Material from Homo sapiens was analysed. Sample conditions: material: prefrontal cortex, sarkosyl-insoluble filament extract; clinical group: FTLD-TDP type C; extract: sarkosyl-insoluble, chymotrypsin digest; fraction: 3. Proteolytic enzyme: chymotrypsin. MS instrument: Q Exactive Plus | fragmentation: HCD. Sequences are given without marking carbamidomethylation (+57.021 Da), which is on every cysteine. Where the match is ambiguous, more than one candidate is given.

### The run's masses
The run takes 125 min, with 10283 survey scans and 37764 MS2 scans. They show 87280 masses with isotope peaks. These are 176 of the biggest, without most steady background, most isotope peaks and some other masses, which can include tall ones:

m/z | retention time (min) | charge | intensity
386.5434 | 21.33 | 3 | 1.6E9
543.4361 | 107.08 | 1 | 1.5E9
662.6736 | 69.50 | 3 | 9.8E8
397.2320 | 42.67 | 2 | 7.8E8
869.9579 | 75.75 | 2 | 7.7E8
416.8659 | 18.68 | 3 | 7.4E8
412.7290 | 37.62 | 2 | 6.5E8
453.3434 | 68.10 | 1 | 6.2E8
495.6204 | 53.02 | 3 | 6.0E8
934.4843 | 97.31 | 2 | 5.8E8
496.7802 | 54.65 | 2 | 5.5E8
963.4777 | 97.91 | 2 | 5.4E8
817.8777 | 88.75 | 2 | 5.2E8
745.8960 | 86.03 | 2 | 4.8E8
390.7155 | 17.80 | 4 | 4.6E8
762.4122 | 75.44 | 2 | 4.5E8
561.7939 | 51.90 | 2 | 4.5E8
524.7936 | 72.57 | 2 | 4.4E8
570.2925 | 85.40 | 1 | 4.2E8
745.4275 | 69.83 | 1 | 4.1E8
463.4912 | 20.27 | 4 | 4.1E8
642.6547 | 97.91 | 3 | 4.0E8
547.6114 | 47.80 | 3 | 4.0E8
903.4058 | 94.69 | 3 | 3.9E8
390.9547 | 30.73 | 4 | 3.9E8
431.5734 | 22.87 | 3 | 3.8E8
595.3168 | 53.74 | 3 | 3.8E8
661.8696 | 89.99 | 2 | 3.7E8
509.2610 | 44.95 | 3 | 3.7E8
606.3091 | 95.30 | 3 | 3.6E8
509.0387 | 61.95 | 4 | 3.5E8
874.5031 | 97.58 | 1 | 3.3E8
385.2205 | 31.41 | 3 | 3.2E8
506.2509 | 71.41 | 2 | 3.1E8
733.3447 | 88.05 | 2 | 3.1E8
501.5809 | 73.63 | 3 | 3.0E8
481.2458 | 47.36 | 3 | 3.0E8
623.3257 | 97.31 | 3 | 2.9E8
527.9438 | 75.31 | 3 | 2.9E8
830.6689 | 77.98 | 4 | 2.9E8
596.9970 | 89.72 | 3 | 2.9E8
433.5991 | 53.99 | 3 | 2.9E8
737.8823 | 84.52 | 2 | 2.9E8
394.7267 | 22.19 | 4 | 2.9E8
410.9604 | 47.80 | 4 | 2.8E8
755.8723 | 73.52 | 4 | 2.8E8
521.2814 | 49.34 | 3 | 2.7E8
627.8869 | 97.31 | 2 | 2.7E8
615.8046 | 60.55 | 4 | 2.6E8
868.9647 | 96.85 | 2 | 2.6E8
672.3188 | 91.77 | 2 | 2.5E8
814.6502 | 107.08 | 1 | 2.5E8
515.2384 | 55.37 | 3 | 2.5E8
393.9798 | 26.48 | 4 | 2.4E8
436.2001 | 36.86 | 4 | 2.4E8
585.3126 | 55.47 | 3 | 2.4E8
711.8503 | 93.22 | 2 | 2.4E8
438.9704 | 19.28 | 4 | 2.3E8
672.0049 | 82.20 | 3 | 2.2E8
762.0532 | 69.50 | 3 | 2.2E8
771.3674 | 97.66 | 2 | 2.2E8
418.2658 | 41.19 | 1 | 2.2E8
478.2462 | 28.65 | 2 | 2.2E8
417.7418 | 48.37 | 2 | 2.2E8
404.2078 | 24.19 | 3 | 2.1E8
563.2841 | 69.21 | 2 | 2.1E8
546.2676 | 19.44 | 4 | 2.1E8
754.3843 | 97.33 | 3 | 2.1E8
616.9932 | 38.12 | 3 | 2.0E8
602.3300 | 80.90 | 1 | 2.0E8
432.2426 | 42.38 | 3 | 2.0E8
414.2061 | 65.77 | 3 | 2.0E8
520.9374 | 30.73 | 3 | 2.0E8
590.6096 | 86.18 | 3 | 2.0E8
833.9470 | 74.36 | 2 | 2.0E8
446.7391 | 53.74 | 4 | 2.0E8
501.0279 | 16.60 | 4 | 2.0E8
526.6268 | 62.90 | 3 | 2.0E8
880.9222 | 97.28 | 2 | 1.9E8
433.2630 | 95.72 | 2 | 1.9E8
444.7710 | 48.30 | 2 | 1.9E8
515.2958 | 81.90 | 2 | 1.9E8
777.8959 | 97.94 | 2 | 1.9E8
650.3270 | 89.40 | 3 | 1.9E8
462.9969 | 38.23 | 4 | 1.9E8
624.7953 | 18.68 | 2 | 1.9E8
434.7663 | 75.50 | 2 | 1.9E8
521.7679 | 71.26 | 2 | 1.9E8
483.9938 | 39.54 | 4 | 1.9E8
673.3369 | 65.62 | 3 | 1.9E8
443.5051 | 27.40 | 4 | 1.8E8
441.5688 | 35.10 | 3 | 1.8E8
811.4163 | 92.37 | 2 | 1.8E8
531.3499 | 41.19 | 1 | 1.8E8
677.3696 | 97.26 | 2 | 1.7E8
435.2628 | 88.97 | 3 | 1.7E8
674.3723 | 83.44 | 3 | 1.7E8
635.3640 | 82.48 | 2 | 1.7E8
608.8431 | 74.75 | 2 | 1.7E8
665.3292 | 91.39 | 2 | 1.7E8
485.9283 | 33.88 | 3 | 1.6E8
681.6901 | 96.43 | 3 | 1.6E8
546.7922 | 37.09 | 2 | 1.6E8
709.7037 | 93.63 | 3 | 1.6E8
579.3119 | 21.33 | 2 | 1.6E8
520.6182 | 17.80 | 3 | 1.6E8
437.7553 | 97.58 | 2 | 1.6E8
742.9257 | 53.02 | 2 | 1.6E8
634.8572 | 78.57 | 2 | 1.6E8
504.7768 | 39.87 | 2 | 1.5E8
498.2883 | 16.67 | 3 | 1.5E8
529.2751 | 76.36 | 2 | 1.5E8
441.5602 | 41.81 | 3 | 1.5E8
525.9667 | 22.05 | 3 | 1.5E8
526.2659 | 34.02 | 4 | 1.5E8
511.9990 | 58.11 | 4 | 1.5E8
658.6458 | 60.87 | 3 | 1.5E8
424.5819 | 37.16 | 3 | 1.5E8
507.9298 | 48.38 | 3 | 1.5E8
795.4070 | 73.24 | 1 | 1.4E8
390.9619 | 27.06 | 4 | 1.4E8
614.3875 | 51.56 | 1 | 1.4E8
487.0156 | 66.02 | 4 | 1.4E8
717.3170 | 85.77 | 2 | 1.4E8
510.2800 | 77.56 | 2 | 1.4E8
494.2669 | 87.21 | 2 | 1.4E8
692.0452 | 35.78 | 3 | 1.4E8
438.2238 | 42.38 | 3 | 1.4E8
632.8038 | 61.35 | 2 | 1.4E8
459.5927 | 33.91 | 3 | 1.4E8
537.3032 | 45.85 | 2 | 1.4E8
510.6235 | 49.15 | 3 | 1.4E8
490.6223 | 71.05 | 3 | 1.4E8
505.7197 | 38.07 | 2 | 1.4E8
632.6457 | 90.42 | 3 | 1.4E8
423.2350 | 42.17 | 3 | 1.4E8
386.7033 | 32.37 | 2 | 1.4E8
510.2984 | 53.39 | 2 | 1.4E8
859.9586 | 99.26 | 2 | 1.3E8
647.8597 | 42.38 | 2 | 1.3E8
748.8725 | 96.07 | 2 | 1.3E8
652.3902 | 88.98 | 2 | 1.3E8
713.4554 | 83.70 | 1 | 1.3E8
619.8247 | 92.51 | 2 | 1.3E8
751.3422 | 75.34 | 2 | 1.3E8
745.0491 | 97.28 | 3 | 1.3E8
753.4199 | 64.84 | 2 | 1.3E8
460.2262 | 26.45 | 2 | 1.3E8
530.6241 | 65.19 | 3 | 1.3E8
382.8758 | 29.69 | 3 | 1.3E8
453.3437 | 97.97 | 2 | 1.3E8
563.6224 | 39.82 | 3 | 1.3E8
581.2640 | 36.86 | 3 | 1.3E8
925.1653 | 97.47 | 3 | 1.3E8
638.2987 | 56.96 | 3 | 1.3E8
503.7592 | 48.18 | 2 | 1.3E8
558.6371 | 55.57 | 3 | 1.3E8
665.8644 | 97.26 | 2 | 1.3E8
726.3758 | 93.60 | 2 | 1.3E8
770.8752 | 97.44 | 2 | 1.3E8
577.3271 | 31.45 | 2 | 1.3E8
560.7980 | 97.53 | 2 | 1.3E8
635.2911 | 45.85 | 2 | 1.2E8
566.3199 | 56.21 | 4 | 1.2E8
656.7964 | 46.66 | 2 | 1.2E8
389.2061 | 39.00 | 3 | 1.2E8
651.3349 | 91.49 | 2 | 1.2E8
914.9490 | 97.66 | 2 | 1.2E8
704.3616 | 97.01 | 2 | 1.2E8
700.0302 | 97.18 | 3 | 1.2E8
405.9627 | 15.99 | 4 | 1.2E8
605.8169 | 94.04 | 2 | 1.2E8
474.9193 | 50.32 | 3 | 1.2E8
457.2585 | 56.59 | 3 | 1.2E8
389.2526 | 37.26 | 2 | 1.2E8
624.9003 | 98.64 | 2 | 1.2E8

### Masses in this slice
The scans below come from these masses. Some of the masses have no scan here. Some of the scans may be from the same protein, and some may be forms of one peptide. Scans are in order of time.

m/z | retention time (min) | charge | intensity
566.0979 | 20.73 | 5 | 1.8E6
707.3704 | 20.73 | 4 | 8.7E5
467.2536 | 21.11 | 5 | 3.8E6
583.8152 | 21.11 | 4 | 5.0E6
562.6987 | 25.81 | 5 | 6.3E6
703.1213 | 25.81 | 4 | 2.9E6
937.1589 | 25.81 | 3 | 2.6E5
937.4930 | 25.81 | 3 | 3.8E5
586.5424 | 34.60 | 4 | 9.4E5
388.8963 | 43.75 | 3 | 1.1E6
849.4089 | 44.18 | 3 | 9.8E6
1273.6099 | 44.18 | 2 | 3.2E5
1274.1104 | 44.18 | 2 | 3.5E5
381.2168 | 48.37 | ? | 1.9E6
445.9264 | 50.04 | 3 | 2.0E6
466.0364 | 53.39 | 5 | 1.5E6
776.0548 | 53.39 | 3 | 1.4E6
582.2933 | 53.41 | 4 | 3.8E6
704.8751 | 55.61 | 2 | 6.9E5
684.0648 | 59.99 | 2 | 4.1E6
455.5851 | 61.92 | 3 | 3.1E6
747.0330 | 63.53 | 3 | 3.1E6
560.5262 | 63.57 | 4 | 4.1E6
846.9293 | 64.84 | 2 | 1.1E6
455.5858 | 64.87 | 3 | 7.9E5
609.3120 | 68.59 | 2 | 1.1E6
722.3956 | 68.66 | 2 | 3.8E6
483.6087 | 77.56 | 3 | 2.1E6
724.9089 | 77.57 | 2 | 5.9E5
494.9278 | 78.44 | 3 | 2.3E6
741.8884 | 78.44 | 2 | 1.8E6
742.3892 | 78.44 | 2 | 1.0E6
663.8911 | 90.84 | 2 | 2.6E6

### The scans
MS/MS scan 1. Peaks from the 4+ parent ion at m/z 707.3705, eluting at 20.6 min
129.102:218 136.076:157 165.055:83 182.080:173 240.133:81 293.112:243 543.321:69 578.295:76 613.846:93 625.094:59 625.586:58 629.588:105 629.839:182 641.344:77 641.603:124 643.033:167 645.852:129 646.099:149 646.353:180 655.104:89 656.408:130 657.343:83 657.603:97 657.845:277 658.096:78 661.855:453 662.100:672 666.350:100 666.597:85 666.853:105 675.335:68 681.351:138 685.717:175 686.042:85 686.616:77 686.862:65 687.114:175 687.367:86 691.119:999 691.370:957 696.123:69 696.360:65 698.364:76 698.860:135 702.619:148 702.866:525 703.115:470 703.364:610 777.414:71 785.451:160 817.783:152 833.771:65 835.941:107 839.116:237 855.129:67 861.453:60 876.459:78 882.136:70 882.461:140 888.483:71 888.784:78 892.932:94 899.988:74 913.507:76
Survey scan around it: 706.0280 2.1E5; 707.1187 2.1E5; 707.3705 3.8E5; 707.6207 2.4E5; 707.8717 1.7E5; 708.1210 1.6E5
Sequence: RVISSIEQKTERNEKKQQM[Oxidation]GKEY selected as M+1, 0.99
Protein: 14-3-3 protein beta/alpha (YWHAB, P31946)
Annotation:
691.12	precursor-CH4SO⁴⁺
691.37	precursor-CH4SO⁴⁺ M+1
703.36	precursor-NH3⁴⁺ M+2
702.87	precursor-NH3⁴⁺
703.12	precursor-NH3⁴⁺ M+1
293.11	y2-H2O
839.12	b21³⁺
685.72	b17³⁺
182.08	y1
643.03	b16³⁺
785.45	b7
136.08	imm. Y
702.62	precursor-H2O⁴⁺
656.41	b6
835.94	b14²⁺
892.93	y14²⁺
578.30	y9²⁺
913.51	b8
899.99	b15²⁺
777.41	b19³⁺
882.14	b22³⁺
543.32	b5

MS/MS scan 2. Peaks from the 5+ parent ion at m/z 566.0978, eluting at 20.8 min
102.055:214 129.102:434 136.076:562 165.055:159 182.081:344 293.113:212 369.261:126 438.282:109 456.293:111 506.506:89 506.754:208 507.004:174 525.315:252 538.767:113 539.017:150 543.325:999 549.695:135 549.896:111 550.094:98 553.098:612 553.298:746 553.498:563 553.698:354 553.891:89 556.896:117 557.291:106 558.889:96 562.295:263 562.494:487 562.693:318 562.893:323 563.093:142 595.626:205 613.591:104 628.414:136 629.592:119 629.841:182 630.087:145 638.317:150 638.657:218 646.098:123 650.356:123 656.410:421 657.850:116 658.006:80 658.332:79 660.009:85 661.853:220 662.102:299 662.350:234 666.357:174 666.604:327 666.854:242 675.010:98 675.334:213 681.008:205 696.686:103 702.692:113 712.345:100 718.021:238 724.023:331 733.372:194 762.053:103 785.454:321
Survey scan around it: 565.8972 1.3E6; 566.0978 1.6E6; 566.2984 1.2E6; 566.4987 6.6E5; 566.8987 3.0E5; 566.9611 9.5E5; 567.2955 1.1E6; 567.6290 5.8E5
Sequence: RVISSIEQKTERNEKKQQM[Oxidation]GKEY selected as M+1, 0.90
Protein: 14-3-3 protein beta/alpha (YWHAB, P31946)
Annotation:
543.33	b5
553.30	precursor-CH4SO⁵⁺ M+1
553.10	precursor-CH4SO⁵⁺
553.50	precursor-CH4SO⁵⁺ M+2
136.08	imm. Y
562.49	precursor-NH3⁵⁺
656.41	b6
553.70	precursor-CH4SO⁵⁺ M+3
182.08	y1
724.02	y17³⁺
562.89	precursor-NH3⁵⁺ M+2
785.45	b7
562.69	precursor-NH3⁵⁺ M+1
562.30	precursor-H2O⁵⁺
525.32	b5-H2O
638.66	y15³⁺ M+1
102.06	imm. E
293.11	y2-H2O
681.01	y16³⁺
595.63	y14³⁺
638.32	y15³⁺
563.09	precursor-NH3⁵⁺ M+3
628.41	a6
369.26	b3
456.29	b4
438.28	b4-H2O

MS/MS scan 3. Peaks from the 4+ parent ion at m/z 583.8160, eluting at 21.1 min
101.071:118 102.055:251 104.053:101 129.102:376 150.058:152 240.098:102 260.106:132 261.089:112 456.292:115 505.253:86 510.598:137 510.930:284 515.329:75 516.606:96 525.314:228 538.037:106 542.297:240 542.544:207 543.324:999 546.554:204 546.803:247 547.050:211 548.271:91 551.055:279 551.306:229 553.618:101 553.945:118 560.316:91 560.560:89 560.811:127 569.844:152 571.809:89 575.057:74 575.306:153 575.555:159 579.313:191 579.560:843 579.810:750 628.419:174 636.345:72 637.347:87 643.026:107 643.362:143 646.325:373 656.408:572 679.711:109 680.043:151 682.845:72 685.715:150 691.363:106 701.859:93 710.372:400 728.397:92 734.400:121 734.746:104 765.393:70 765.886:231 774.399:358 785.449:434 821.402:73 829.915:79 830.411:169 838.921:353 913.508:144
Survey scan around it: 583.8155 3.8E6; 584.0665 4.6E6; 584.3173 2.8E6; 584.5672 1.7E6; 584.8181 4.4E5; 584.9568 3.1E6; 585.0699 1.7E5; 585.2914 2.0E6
Sequence: RVISSIEQKTERNEKKQQM, 0.99
Protein: 14-3-3 protein beta/alpha (YWHAB, P31946)
Annotation:
543.32	b5
579.56	precursor-NH3⁴⁺
579.81	precursor-NH3⁴⁺ M+1
656.41	b6
785.45	b7
710.37	y11²⁺
646.33	y10²⁺
774.40	y12²⁺
838.92	y13²⁺
102.06	imm. E
765.89	y12-NH3²⁺
525.31	b5-H2O
579.31	precursor-H2O⁴⁺
830.41	y13-NH3²⁺
150.06	y1
685.72	b17³⁺
913.51	b8
643.36	b16³⁺ M+1
260.11	y2-H2O
101.07	imm. Q
456.29	b4
261.09	y2-NH3
643.03	b16³⁺
104.05	imm. M
516.61	y12³⁺
701.86	y11-NH3²⁺
728.40	b18³⁺
829.92	y13-H2O²⁺
515.33	a5
636.35	b11²⁺
765.39	y12-H2O²⁺

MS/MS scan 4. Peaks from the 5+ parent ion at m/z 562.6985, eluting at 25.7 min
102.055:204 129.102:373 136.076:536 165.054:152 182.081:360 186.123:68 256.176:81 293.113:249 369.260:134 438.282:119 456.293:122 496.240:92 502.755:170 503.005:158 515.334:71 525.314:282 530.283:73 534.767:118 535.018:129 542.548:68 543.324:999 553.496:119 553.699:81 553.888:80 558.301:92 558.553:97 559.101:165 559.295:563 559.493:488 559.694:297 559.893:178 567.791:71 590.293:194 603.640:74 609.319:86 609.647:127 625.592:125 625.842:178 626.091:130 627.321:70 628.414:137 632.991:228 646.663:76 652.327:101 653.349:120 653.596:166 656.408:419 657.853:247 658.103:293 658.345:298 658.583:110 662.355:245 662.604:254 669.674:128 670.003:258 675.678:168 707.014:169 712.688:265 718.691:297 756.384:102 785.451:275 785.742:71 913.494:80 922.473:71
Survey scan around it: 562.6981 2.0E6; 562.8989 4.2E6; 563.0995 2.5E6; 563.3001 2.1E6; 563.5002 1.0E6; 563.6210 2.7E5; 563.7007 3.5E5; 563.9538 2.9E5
Against scan 3, this peptide measures about 477.22 Da heavier. Recurring here: scan 3's b4, b5, b6 and b7. Moved by the same mass, divided by the ion's charge: that scan's y12³⁺ to 675.68 (y16³⁺ here).
Sequence: RVISSIEQKTERNEKKQQMGKEY, 0.90
Protein: 14-3-3 protein beta/alpha (YWHAB, P31946)
Annotation:
543.32	b5
559.30	precursor-NH3⁵⁺
136.08	imm. Y
559.49	precursor-NH3⁵⁺ M+1
656.41	b6
182.08	y1
718.69	y17³⁺
559.69	precursor-NH3⁵⁺ M+2
525.31	b5-H2O
785.45	b7
293.11	y2-H2O
632.99	y15³⁺
102.06	imm. E
590.29	y14³⁺
559.89	precursor-NH3⁵⁺ M+3
675.68	y16³⁺
559.10	precursor-H2O⁵⁺
628.41	a6
369.26	b3
456.29	b4
438.28	b4-H2O
756.38	y18³⁺
496.24	y4
256.18	b2
186.12	int(GK)

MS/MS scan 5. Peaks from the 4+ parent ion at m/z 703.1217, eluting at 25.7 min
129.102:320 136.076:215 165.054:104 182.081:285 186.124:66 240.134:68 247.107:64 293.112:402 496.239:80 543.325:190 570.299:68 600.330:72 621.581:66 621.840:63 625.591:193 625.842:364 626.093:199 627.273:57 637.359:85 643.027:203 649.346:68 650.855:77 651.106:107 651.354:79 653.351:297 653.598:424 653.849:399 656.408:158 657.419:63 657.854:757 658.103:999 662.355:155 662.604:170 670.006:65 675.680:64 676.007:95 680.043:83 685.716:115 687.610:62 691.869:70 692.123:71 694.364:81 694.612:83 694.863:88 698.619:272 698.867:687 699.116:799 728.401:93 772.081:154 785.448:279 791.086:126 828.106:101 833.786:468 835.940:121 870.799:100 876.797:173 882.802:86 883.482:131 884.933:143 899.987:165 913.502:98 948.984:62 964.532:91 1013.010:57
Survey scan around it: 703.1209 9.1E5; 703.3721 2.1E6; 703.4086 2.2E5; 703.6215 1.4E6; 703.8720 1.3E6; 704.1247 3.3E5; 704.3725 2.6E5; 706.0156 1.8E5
The same neutral mass as scan 4, at another charge and at about the same time. The peaks in common include scan 4's b5, b6, b7, y1, y4 and y16³⁺.
Sequence: RVISSIEQKTERNEKKQQMGKEY, 0.99
Protein: 14-3-3 protein beta/alpha (YWHAB, P31946)
Annotation:
699.12	precursor-NH3⁴⁺ M+1
698.87	precursor-NH3⁴⁺
833.79	b21³⁺
293.11	y2-H2O
182.08	y1
785.45	b7
698.62	precursor-H2O⁴⁺
136.08	imm. Y
643.03	b16³⁺
543.33	b5
876.80	b22³⁺
899.99	b15²⁺
656.41	b6
772.08	b19³⁺
884.93	y14²⁺
791.09	b20³⁺
835.94	b14²⁺
685.72	b17³⁺
913.50	b8
728.40	b18³⁺
496.24	y4
600.33	b15³⁺
570.30	y9²⁺
186.12	int(GK)
675.68	y16³⁺
948.98	y15²⁺
1013.01	y16²⁺
627.27	y5

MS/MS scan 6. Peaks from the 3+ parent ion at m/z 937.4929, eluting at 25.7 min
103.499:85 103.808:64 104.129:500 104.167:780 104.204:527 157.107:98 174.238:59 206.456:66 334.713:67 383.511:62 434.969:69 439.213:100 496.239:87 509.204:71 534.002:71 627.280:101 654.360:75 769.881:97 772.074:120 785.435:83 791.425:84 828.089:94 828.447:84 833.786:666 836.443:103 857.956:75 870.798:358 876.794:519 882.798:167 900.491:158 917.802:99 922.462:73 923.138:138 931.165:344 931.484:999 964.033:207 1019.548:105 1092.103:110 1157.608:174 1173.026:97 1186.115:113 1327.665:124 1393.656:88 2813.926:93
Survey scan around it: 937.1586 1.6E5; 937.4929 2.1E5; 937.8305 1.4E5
Sequence: RVISSIEQKTERNEKKQQMGKEY selected as M+1, 0.60; another sequence or form, 0.40
Protein: 14-3-3 protein beta/alpha (YWHAB, P31946), if the peptide is right
Annotation:
931.48	precursor-NH3³⁺
931.17	precursor-H2O³⁺
964.03	b16²⁺
1157.61	b19²⁺
1186.12	b20²⁺
1092.10	b18²⁺
1019.55	b17-NH3²⁺
627.28	y5
439.21	y3
769.88	y12²⁺
496.24	y4
785.44	b7

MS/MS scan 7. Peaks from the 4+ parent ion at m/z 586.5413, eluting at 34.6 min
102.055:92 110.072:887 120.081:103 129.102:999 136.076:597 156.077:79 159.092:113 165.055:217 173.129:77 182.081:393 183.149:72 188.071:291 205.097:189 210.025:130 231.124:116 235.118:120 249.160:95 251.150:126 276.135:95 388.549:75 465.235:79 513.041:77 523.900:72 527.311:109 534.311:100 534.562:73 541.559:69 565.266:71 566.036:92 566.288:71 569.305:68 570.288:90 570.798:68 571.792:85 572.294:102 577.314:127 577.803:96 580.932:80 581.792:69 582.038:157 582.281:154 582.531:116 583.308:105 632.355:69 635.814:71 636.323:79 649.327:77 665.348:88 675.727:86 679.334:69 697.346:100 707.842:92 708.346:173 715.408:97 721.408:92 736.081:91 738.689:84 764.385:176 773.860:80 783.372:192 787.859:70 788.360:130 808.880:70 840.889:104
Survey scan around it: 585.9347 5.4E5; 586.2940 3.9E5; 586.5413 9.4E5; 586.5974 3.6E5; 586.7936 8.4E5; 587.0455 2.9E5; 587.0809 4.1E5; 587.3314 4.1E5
Sequence: KKIYEDGDDDM[Oxidation]KRTINKAW selected as M+1, 0.90
Protein: Calcyclin-binding protein (CACYBP, Q9HB71)
Annotation:
129.10	b2²⁺
136.08	imm. Y
783.37	y13²⁺
205.10	y1
582.04	precursor-NH3⁴⁺
159.09	imm. W
840.89	y14²⁺
697.35	y11²⁺
276.14	y2
102.06	imm. E
570.29	precursor-CH4SO⁴⁺
665.35	y11-CH4SO²⁺
738.69	y18³⁺
465.24	y11³⁺
388.55	y9³⁺
581.79	precursor-H2O⁴⁺

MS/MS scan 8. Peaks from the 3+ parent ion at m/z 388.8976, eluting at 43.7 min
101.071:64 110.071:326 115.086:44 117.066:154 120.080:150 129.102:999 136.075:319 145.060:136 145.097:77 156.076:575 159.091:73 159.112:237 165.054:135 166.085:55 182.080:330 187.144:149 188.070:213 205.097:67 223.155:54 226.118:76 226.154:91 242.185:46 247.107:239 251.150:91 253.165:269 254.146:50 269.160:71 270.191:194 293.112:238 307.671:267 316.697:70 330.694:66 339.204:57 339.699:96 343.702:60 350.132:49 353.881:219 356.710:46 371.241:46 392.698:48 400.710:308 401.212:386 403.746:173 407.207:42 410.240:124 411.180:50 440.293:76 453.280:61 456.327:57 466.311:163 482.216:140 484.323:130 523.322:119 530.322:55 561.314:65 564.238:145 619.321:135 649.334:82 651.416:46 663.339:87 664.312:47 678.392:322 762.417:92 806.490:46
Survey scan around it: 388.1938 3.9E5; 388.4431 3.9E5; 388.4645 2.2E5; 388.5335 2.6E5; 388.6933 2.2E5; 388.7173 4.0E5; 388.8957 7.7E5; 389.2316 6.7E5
Sequence: SGTIKPQLAIH, 0.99
Protein: Ribosome-releasing factor 2, mitochondrial (GFM2, Q969S9)
Annotation:
156.08	y1
110.07	imm. H
678.39	y6
403.75	y7²⁺
117.07	a2
145.06	b2
410.24	int(PQLA)
523.32	int(PQLAI)
339.70	y6²⁺
251.15	y2-H2O
269.16	y2
101.07	imm. Q
453.28	y4
339.20	int(PQL)
530.32	y10-H2O²⁺
806.49	y7

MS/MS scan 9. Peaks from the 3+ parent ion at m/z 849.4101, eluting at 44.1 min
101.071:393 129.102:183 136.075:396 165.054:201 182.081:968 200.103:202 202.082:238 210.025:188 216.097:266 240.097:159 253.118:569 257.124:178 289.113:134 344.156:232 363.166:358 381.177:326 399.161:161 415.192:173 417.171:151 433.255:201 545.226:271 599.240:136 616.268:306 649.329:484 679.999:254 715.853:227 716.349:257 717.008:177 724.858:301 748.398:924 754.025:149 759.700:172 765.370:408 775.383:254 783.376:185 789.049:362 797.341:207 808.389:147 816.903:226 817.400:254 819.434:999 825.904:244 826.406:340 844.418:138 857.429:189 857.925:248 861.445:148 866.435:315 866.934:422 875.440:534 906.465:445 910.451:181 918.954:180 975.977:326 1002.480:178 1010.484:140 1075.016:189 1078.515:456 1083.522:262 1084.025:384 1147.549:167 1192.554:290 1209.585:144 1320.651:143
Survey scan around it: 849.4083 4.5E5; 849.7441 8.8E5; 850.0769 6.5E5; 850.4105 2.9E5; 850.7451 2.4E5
Sequence: RYLSEVASGDNKQTTVSNSQQAY, 0.99
Protein: 14-3-3 protein beta/alpha (YWHAB, P31946)
Annotation:
819.43	b7
182.08	y1
748.40	b6
253.12	y2
875.44	b16²⁺
649.33	b5
1078.52	b10
906.47	b8
866.93	b16-NH3²⁺
136.08	imm. Y
101.07	imm. Q
1084.03	b20²⁺ M+1
363.17	y3-H2O
826.41	b15²⁺ M+1
381.18	y3
975.98	b18²⁺
866.44	b16-H2O²⁺
724.86	b13²⁺
1192.55	b11
216.10	int(SQ)
1083.52	b20²⁺
716.35	b13-NH3²⁺
775.38	b14²⁺
817.40	b15-NH3²⁺
825.90	b15²⁺
202.08	int(SN)
344.16	int(SQQ)
715.85	b13-H2O²⁺
816.90	b15-H2O²⁺
797.34	y7
200.10	int(QA)
433.26	b3
1075.02	b20-NH3²⁺
918.95	b17²⁺
257.12	int(QQ)
415.19	int(GDNK)
1147.55	b21²⁺
417.17	int(SNSQ)
1320.65	b12
1010.48	b19-H2O²⁺
289.11	int(SNS)

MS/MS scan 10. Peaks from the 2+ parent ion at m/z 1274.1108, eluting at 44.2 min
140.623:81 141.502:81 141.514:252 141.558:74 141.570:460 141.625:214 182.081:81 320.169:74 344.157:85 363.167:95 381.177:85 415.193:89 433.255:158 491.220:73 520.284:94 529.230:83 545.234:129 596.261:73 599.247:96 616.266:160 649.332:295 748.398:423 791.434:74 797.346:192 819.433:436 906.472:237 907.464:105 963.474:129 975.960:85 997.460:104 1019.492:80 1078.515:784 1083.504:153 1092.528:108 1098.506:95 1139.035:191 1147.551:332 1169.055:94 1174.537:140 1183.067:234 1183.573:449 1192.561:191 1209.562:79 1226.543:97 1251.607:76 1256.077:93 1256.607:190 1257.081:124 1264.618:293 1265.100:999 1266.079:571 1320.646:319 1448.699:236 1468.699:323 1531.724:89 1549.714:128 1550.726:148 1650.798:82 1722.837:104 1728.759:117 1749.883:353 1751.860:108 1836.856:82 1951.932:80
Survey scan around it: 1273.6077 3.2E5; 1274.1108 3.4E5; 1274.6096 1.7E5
Sequence: RYLSEVASGDNKQTTVSNSQQAY selected as M+1, 0.99
Protein: 14-3-3 protein beta/alpha (YWHAB, P31946)
Annotation:
1265.10	precursor-NH3²⁺
1078.52	b10
1183.57	b22²⁺ M+1
819.43	b7
748.40	b6
1749.88	b16
1147.55	b21²⁺
1468.70	y13
1320.65	b12
649.33	b5
1264.62	precursor-H2O²⁺
906.47	b8
1448.70	b13
1183.07	b22²⁺
797.35	y7
1139.04	b21-NH3²⁺
1192.56	b11
433.26	b3
1083.50	b20²⁺
1174.54	b11-H2O
963.47	b9
997.46	y9
1226.54	y11
1098.51	y10
363.17	y3-H2O
520.28	b4
1531.72	b14-H2O
415.19	int(GDNK)
381.18	y3
344.16	int(SQQ)
1650.80	b15
182.08	y1
1019.49	b19²⁺
1209.56	y11-NH3
320.17	b2
791.43	a7
596.26	y5
491.22	y4-H2O

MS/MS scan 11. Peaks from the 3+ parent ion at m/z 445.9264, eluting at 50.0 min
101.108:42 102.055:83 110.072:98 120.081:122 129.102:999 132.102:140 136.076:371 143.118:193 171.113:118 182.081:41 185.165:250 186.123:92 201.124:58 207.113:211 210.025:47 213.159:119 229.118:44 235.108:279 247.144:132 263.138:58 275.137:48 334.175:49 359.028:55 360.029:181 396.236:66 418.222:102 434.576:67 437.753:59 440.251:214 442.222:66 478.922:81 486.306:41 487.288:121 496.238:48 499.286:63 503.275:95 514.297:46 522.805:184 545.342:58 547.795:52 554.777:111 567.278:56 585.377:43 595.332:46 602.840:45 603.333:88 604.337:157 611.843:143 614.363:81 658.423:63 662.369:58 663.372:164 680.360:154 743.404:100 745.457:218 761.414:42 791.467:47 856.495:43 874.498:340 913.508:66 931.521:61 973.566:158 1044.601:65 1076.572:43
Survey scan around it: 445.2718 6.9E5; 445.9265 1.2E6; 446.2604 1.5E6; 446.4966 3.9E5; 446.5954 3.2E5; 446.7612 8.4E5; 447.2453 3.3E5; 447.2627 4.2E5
Sequence: KYAVESIREKL, 0.99
Protein: Ribosome-releasing factor 2, mitochondrial (GFM2, Q969S9)
Annotation:
136.08	imm. Y
874.50	y7
745.46	y6
440.25	precursor-NH3³⁺
522.81	y9²⁺
973.57	y8
604.34	y10²⁺
132.10	y1
487.29	y8²⁺
102.06	imm. E
1044.60	y9
658.42	y5
437.75	y7²⁺
545.34	y4
334.18	int(YAV)
275.14	b2-NH3
595.33	y10-H2O²⁺
514.30	y9-NH3²⁺
602.84	b10²⁺
856.50	y7-H2O
1076.57	b9
101.11	a1

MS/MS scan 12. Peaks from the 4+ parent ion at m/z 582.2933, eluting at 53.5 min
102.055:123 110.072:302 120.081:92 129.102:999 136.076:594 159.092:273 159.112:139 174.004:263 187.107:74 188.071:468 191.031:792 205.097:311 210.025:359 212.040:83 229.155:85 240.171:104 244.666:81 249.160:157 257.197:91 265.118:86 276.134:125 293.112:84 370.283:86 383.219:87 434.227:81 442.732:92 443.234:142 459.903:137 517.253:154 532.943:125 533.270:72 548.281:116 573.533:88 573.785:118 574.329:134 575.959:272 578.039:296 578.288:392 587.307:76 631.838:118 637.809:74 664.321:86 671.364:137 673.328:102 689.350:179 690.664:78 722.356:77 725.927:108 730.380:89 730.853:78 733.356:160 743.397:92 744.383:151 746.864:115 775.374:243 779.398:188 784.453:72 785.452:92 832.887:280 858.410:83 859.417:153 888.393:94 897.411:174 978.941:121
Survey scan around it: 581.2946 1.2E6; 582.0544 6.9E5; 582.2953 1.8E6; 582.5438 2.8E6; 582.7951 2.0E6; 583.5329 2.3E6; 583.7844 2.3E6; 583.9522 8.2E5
Sequence: KKIYEDGDDDMKRTINKAW, 0.99
Protein: Calcyclin-binding protein (CACYBP, Q9HB71)
Annotation:
129.10	b2²⁺
136.08	imm. Y
578.29	precursor-NH3⁴⁺ M+1
205.10	y1
578.04	precursor-NH3⁴⁺
832.89	y14²⁺
159.09	imm. W
775.37	y13²⁺
689.35	y11²⁺
897.41	y15²⁺
733.36	y18³⁺
517.25	y13³⁺
459.90	y11³⁺
574.33	y9²⁺
276.13	y2
102.06	imm. E
978.94	y16²⁺
631.84	y10²⁺
746.86	y12²⁺
240.17	b2-NH3
257.20	b2
383.22	y9³⁺
265.12	int(YE-CO)
370.28	b3
293.11	int(YE)
690.66	y17³⁺

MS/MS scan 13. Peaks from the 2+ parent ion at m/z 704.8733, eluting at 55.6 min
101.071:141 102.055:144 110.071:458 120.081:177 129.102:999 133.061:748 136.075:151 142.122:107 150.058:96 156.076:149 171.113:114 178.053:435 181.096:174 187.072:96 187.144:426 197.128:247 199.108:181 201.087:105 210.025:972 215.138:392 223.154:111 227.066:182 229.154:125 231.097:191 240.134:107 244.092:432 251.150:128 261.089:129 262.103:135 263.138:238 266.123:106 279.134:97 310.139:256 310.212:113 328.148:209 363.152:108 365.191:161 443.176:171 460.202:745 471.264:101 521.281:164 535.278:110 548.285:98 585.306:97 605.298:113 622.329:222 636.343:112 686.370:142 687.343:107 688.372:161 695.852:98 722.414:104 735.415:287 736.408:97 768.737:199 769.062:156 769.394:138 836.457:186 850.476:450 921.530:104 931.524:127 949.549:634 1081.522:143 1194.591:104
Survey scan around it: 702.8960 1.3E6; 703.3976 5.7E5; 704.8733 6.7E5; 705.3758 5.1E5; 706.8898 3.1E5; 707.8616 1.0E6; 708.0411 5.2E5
Sequence: ITLTGVHQVPTEN, 0.99
Protein: Calcyclin-binding protein (CACYBP, Q9HB71)
Annotation:
133.06	y1
460.20	y4
949.55	b9
110.07	imm. H
850.48	b8
244.09	y2-H2O
187.14	a2
215.14	b2
310.14	int(PTE-H2O)
197.13	b2-H2O
328.15	int(PTE)
443.18	y4-NH3
365.19	int(VHQ)
102.06	imm. E
1081.52	y10
101.07	imm. Q
262.10	y2
931.52	b9-H2O
310.21	b3-H2O
363.15	y3
1194.59	y11
722.41	b7

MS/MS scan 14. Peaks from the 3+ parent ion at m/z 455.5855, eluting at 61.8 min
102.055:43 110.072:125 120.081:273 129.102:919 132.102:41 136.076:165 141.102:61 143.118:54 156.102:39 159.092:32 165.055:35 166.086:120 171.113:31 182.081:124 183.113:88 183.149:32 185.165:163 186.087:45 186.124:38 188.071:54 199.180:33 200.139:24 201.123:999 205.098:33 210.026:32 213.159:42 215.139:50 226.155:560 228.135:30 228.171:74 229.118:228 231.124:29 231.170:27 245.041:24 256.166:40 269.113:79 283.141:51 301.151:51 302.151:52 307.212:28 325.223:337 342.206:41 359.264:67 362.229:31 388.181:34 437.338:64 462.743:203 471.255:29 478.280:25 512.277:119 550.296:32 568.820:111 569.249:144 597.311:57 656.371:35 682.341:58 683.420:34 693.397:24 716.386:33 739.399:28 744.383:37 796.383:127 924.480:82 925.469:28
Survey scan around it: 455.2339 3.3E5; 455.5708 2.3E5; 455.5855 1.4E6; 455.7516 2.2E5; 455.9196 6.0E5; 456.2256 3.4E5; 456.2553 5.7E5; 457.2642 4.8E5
Sequence: DLLVKNLN[Deamidated]GKSY, 0.98
Protein: Calcyclin-binding protein (CACYBP, Q9HB71)
Annotation:
201.12	a2
229.12	b2
462.74	y8²⁺
136.08	imm. Y
796.38	y7
182.08	y1
512.28	y9²⁺
568.82	y10²⁺
924.48	y8
269.11	y2
682.34	y6
301.15	int(N[Deamidated]GK)
342.21	b3
388.18	int(N[Deamidated]GKS)
471.26	int(KNLN[Deamidated])

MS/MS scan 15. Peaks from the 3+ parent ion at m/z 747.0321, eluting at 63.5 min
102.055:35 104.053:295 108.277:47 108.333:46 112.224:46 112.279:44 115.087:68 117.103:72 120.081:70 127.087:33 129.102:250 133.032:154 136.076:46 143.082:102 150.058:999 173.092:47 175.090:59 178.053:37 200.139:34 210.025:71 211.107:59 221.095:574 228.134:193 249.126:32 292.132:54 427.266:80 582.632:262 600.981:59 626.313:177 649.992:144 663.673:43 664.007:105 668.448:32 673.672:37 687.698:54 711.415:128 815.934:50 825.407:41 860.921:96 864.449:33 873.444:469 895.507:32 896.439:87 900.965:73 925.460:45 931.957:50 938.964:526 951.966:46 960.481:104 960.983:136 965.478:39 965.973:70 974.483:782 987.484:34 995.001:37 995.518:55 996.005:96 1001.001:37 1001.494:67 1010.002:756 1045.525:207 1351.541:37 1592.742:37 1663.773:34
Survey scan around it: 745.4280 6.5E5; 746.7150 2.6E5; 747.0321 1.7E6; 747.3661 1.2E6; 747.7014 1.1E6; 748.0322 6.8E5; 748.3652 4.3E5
Sequence: VQKAKLAEQAERYDDMAAAM, 0.90
Protein: 14-3-3 protein beta/alpha (YWHAB, P31946)
Annotation:
150.06	y1
974.48	b17²⁺
1010.00	b18²⁺
221.10	y2
938.96	b16²⁺
873.44	b15²⁺
104.05	imm. M
1045.53	b19²⁺
228.13	b2
143.08	int(AA)
427.27	b4
965.97	b17-NH3²⁺
115.09	int(AA-CO)
1001.49	b18-NH3²⁺
211.11	b2-NH3
292.13	y3
815.93	b14²⁺
136.08	imm. Y
965.48	b17-H2O²⁺
1001.00	b18-H2O²⁺
102.06	imm. E
200.14	a2
668.45	b6

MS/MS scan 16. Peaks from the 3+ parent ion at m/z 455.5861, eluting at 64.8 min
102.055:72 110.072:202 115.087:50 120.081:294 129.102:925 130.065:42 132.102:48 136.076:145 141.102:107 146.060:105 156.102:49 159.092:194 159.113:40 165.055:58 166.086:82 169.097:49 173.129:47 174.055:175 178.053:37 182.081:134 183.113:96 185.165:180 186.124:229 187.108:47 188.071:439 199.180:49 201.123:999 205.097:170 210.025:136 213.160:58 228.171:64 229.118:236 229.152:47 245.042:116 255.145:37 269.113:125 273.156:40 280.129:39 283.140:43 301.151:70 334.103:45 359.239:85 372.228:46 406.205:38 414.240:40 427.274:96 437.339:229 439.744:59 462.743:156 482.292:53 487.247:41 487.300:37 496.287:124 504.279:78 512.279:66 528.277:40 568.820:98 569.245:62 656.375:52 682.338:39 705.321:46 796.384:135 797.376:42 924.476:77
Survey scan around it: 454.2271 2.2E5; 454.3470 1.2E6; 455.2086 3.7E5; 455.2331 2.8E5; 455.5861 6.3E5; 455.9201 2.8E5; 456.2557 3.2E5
The same precursor as scan 14, but 3 min later. Recurring here: that scan's y1, y2, y6, y7, y8, y8²⁺, y9²⁺ and y10²⁺.
Sequence: DLLVKNLN[Deamidated]GKSY, 0.90
Protein: Calcyclin-binding protein (CACYBP, Q9HB71)
Annotation:
201.12	a2
229.12	b2
462.74	y8²⁺
136.08	imm. Y
796.38	y7
182.08	y1
269.11	y2
568.82	y10²⁺
924.48	y8
301.15	int(N[Deamidated]GK)
512.28	y9²⁺
273.16	int(GKS)
682.34	y6
255.15	int(GKS-H2O)

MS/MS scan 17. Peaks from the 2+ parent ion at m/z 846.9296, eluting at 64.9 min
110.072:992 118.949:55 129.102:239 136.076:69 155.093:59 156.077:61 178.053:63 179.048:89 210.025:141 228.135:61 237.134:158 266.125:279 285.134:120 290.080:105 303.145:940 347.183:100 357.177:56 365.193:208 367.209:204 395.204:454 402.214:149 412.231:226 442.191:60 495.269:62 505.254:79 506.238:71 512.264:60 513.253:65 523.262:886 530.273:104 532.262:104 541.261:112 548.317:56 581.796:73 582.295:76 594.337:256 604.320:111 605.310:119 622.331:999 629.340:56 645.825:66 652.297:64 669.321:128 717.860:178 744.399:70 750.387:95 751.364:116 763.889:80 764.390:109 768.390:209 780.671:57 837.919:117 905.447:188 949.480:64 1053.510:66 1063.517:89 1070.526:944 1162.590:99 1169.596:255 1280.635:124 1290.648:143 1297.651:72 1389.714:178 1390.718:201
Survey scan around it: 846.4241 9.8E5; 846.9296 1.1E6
Sequence: TGVHQVPTENVQVHF selected as M+1, 0.99
Protein: Calcyclin-binding protein (CACYBP, Q9HB71)
Annotation:
622.33	b6
110.07	imm. H
1070.53	y9
303.15	y2
523.26	b5
395.20	b4
266.13	int(HQ)
594.34	a6
1169.60	y10
365.19	int(VHQ)
367.21	a4
1390.72	b13 M+1
717.86	y12²⁺
1389.71	b13
237.13	int(VH)
402.21	y3
1290.65	b12
669.32	int(PTENVQ)
1280.64	y11-NH3
285.13	y2-H2O
605.31	b6-NH3
837.92	precursor-NH3²⁺
541.26	int(PTENV)
604.32	b6-H2O
764.39	b14²⁺ M+1
532.26	b10²⁺
530.27	y4
1162.59	b11
1063.52	b10
763.89	b14²⁺
505.25	b5-H2O
582.30	b11²⁺ M+1
581.80	b11²⁺
1297.65	y11
506.24	b5-NH3
645.83	b12²⁺
949.48	b9
495.27	a5
228.14	int(QV)
512.26	y4-H2O
442.19	int(PTEN)
629.34	y5

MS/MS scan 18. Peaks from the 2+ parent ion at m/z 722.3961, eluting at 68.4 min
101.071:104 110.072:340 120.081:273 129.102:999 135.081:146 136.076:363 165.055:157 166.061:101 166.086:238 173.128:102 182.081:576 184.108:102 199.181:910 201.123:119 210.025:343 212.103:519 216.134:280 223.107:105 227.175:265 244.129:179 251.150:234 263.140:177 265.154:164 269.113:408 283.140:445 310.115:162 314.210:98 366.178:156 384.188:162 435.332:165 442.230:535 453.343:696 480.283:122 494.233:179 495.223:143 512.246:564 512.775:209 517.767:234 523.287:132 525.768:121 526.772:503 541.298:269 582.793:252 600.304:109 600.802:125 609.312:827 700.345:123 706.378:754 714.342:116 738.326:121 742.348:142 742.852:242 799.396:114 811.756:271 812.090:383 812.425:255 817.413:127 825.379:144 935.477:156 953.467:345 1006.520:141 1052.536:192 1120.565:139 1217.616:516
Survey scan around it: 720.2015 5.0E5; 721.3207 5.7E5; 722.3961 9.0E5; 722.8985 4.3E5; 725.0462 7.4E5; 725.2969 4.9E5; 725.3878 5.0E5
Sequence: LIPNATQPESKVF, 0.99
Protein: 14-3-3 protein beta/alpha (YWHAB, P31946)
Annotation:
199.18	a2
609.31	y11²⁺
706.38	y6
512.25	int(PNATQ)
442.23	int(PESK)
1217.62	y11
283.14	int(PNA)
120.08	imm. F
541.30	int(PESKV)
227.18	b2
166.09	y1
265.15	y2
384.19	int(PNAT)
935.48	y8
1006.52	y9
1120.57	y10
817.41	y7-NH3
600.80	y11-NH3²⁺
480.28	y4
600.30	y11-H2O²⁺
101.07	imm. Q

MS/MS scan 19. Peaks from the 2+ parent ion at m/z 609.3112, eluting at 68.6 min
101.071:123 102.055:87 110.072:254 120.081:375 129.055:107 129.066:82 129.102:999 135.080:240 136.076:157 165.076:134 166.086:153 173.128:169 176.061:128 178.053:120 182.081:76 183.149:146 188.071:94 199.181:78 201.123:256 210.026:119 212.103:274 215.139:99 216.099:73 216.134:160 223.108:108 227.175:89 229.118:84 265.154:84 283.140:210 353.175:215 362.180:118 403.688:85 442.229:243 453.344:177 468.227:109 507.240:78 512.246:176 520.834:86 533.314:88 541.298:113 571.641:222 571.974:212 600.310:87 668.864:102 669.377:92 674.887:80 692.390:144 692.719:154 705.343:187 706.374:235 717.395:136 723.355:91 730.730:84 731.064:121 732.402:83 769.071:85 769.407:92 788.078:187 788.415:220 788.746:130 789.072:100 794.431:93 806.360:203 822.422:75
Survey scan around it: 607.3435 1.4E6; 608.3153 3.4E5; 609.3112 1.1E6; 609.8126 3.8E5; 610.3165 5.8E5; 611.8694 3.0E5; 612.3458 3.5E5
Against scan 18, the neutral mass is about 226.17 Da lighter. The peaks in common include scan 18's y1, y2 and y6.
Sequence: PNATQPESKVF, 0.75; another sequence or form, 0.25
Protein: 14-3-3 protein beta/alpha (YWHAB, P31946), if the peptide is right
Annotation:
120.08	imm. F
212.10	b2
706.37	y6
283.14	b3
512.25	b5
166.09	y1
101.07	imm. Q
600.31	precursor-H2O²⁺
102.06	imm. E
265.15	y2

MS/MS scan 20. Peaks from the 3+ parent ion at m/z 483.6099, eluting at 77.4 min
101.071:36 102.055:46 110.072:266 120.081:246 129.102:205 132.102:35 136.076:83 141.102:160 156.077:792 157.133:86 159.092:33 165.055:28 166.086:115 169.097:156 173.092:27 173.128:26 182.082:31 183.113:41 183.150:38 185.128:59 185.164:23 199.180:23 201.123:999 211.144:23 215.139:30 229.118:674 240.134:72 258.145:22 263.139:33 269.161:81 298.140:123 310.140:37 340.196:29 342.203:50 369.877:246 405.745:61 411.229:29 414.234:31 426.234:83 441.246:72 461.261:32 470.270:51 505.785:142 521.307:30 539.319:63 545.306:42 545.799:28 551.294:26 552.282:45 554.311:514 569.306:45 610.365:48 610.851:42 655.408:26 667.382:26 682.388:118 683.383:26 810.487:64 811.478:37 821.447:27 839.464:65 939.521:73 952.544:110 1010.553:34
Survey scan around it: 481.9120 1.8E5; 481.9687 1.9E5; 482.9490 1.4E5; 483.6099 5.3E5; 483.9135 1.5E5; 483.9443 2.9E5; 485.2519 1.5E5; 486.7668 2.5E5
Sequence: DLLPAEKLQTAIH, 0.99
Protein: Ribosome-releasing factor 2, mitochondrial (GFM2, Q969S9)
Annotation:
201.12	a2
156.08	y1
229.12	b2
554.31	y10²⁺
110.07	imm. H
369.88	y10³⁺
141.10	int(PA-CO)
169.10	int(PA)
505.79	y9²⁺
298.14	int(PAE)
682.39	y6
157.13	int(AI-CO)
426.23	int(PAEK)
269.16	y2
939.52	y8
441.25	y4
240.13	int(EK-H2O)
810.49	y7
539.32	int(PAEKL)
405.75	y7²⁺
185.13	int(AI)
470.27	y8²⁺
342.20	b3
102.06	imm. E
552.28	y5-NH3
569.31	y5
610.85	y11²⁺
545.31	y10-H2O²⁺
183.15	int(LP-CO)
101.07	imm. Q
1010.55	y9
461.26	y8-H2O²⁺
414.23	int(LQTA)
340.20	y3
545.80	y10-NH3²⁺
173.09	int(TA)
551.29	y5-H2O
211.14	int(LP)
258.15	int(EK)

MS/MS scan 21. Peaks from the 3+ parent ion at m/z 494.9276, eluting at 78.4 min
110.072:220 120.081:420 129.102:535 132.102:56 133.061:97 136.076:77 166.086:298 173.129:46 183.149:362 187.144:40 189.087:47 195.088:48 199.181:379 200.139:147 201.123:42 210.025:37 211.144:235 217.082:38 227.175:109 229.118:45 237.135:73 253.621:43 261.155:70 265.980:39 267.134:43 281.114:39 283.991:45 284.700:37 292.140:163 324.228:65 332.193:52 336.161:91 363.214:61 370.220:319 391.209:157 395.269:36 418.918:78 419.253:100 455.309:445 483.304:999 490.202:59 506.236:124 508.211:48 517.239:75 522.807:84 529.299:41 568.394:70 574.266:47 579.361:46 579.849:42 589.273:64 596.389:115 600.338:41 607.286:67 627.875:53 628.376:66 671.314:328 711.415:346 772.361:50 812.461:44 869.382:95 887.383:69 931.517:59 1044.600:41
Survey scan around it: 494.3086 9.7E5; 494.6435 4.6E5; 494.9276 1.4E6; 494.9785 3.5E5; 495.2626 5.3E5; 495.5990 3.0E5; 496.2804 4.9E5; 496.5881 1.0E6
Sequence: RVNLIDTPGHVDF, 0.99
Protein: Ribosome-releasing factor 2, mitochondrial (GFM2, Q969S9)
Annotation:
483.30	b4
455.31	a4
120.08	b2-NH3²⁺
199.18	int(LI-CO)
711.42	b6
671.31	y6
370.22	b3
166.09	y1
110.07	imm. H
292.14	int(PGH)
391.21	int(PGHV)
506.24	int(PGHVD)
596.39	b5
227.18	int(LI)
869.38	y8-H2O
336.16	y6²⁺
517.24	y4
237.14	int(HV)
568.39	a5
887.38	y8
772.36	y7
195.09	int(GH)
574.27	y5
189.09	int(DT-CO)
579.36	b5-NH3
229.12	int(ID)
812.46	b7
201.12	int(ID-CO)
281.11	y2
217.08	int(DT)

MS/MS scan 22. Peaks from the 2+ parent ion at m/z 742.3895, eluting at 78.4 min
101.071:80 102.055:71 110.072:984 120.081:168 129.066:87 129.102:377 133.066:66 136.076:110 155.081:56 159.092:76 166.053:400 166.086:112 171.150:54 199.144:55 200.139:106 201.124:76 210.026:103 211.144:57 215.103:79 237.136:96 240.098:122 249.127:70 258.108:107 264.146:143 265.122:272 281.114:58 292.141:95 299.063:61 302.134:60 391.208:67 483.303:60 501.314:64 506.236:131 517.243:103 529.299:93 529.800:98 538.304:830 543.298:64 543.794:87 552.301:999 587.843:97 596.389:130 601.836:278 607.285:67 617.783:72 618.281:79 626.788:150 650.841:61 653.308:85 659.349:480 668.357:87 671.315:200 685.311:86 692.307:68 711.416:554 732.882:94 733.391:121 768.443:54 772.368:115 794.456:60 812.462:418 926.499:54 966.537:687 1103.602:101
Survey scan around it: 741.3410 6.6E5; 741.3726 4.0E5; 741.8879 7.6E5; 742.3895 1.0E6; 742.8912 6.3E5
Sequence: RVNLIDTPGHVDF selected as M+1, 0.99
Protein: Ribosome-releasing factor 2, mitochondrial (GFM2, Q969S9)
Annotation:
552.30	b10²⁺
110.07	imm. H
966.54	b9
711.42	b6
659.35	b12²⁺
812.46	b7
601.84	b11²⁺
671.32	y6
120.08	imm. F
506.24	int(PGHVD)
596.39	b5
772.37	y7
166.09	y1
517.24	y4
1103.60	b10
237.14	int(HV)
292.14	int(PGH)
732.88	precursor-H2O²⁺
543.79	b10-NH3²⁺
653.31	y6-H2O
215.10	int(VD)
391.21	int(PGHV)
543.30	b10-H2O²⁺
650.84	b12-NH3²⁺
794.46	b7-H2O
483.30	b4
281.11	y2
155.08	int(PG)

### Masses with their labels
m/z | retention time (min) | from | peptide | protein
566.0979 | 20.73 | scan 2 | RVISSIEQKTERNEKKQQM[Oxidation]GKEY selected as M+1 | YWHAB
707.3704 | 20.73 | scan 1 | RVISSIEQKTERNEKKQQM[Oxidation]GKEY selected as M+1 | YWHAB
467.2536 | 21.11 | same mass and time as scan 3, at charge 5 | RVISSIEQKTERNEKKQQM | YWHAB
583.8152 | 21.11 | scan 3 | RVISSIEQKTERNEKKQQM | YWHAB
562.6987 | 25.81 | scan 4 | RVISSIEQKTERNEKKQQMGKEY | YWHAB
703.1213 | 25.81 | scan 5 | RVISSIEQKTERNEKKQQMGKEY | YWHAB
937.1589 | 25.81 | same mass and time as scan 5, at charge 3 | RVISSIEQKTERNEKKQQMGKEY | YWHAB
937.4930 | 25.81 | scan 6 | RVISSIEQKTERNEKKQQMGKEY selected as M+1 (uncertain) | YWHAB, if the peptide is right
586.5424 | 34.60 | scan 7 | KKIYEDGDDDM[Oxidation]KRTINKAW selected as M+1 | CACYBP
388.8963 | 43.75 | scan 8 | SGTIKPQLAIH | GFM2
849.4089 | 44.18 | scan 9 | RYLSEVASGDNKQTTVSNSQQAY | YWHAB
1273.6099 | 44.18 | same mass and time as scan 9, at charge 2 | RYLSEVASGDNKQTTVSNSQQAY | YWHAB
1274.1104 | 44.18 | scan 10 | RYLSEVASGDNKQTTVSNSQQAY selected as M+1 | YWHAB
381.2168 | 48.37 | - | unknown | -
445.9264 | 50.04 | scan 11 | KYAVESIREKL | GFM2
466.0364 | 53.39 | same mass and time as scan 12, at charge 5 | KKIYEDGDDDMKRTINKAW | CACYBP
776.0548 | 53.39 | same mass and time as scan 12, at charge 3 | KKIYEDGDDDMKRTINKAW | CACYBP
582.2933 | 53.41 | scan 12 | KKIYEDGDDDMKRTINKAW | CACYBP
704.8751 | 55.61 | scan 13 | ITLTGVHQVPTEN | CACYBP
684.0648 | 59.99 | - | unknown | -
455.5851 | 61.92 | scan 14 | DLLVKNLN[Deamidated]GKSY | CACYBP
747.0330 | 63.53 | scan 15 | VQKAKLAEQAERYDDMAAAM | YWHAB
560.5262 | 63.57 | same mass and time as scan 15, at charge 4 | VQKAKLAEQAERYDDMAAAM | YWHAB
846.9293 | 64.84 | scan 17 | TGVHQVPTENVQVHF selected as M+1 | CACYBP
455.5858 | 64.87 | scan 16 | DLLVKNLN[Deamidated]GKSY | CACYBP
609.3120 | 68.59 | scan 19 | PNATQPESKVF (uncertain) | YWHAB, if the peptide is right
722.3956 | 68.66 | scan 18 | LIPNATQPESKVF | YWHAB
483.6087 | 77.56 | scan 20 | DLLPAEKLQTAIH | GFM2
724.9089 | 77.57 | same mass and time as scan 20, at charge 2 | DLLPAEKLQTAIH | GFM2
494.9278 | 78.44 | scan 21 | RVNLIDTPGHVDF | GFM2
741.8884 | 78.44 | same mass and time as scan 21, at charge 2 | RVNLIDTPGHVDF | GFM2
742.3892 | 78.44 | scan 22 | RVNLIDTPGHVDF selected as M+1 | GFM2
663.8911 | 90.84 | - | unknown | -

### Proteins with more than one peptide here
- Scans 1, 2, 3, 4, 5, 9, 10, 15 and 18: 5 peptides of 14-3-3 protein beta/alpha (YWHAB, P31946). These scans cover residues 9-28, 62-84, 107-119 and 129-151 of its 246 residues. Scans 6 and 19 may belong here too.
- Scans 7, 12, 13, 14, 16 and 17: 4 peptides of Calcyclin-binding protein (CACYBP, Q9HB71). These scans cover residues 91-108, 114-125 and 196-214 of its 228 residues.
- Scans 8, 11, 20, 21 and 22: 4 peptides of Ribosome-releasing factor 2, mitochondrial (GFM2, Q969S9). These scans cover residues 136-148, 205-215, 304-316 and 390-400 of its 779 residues.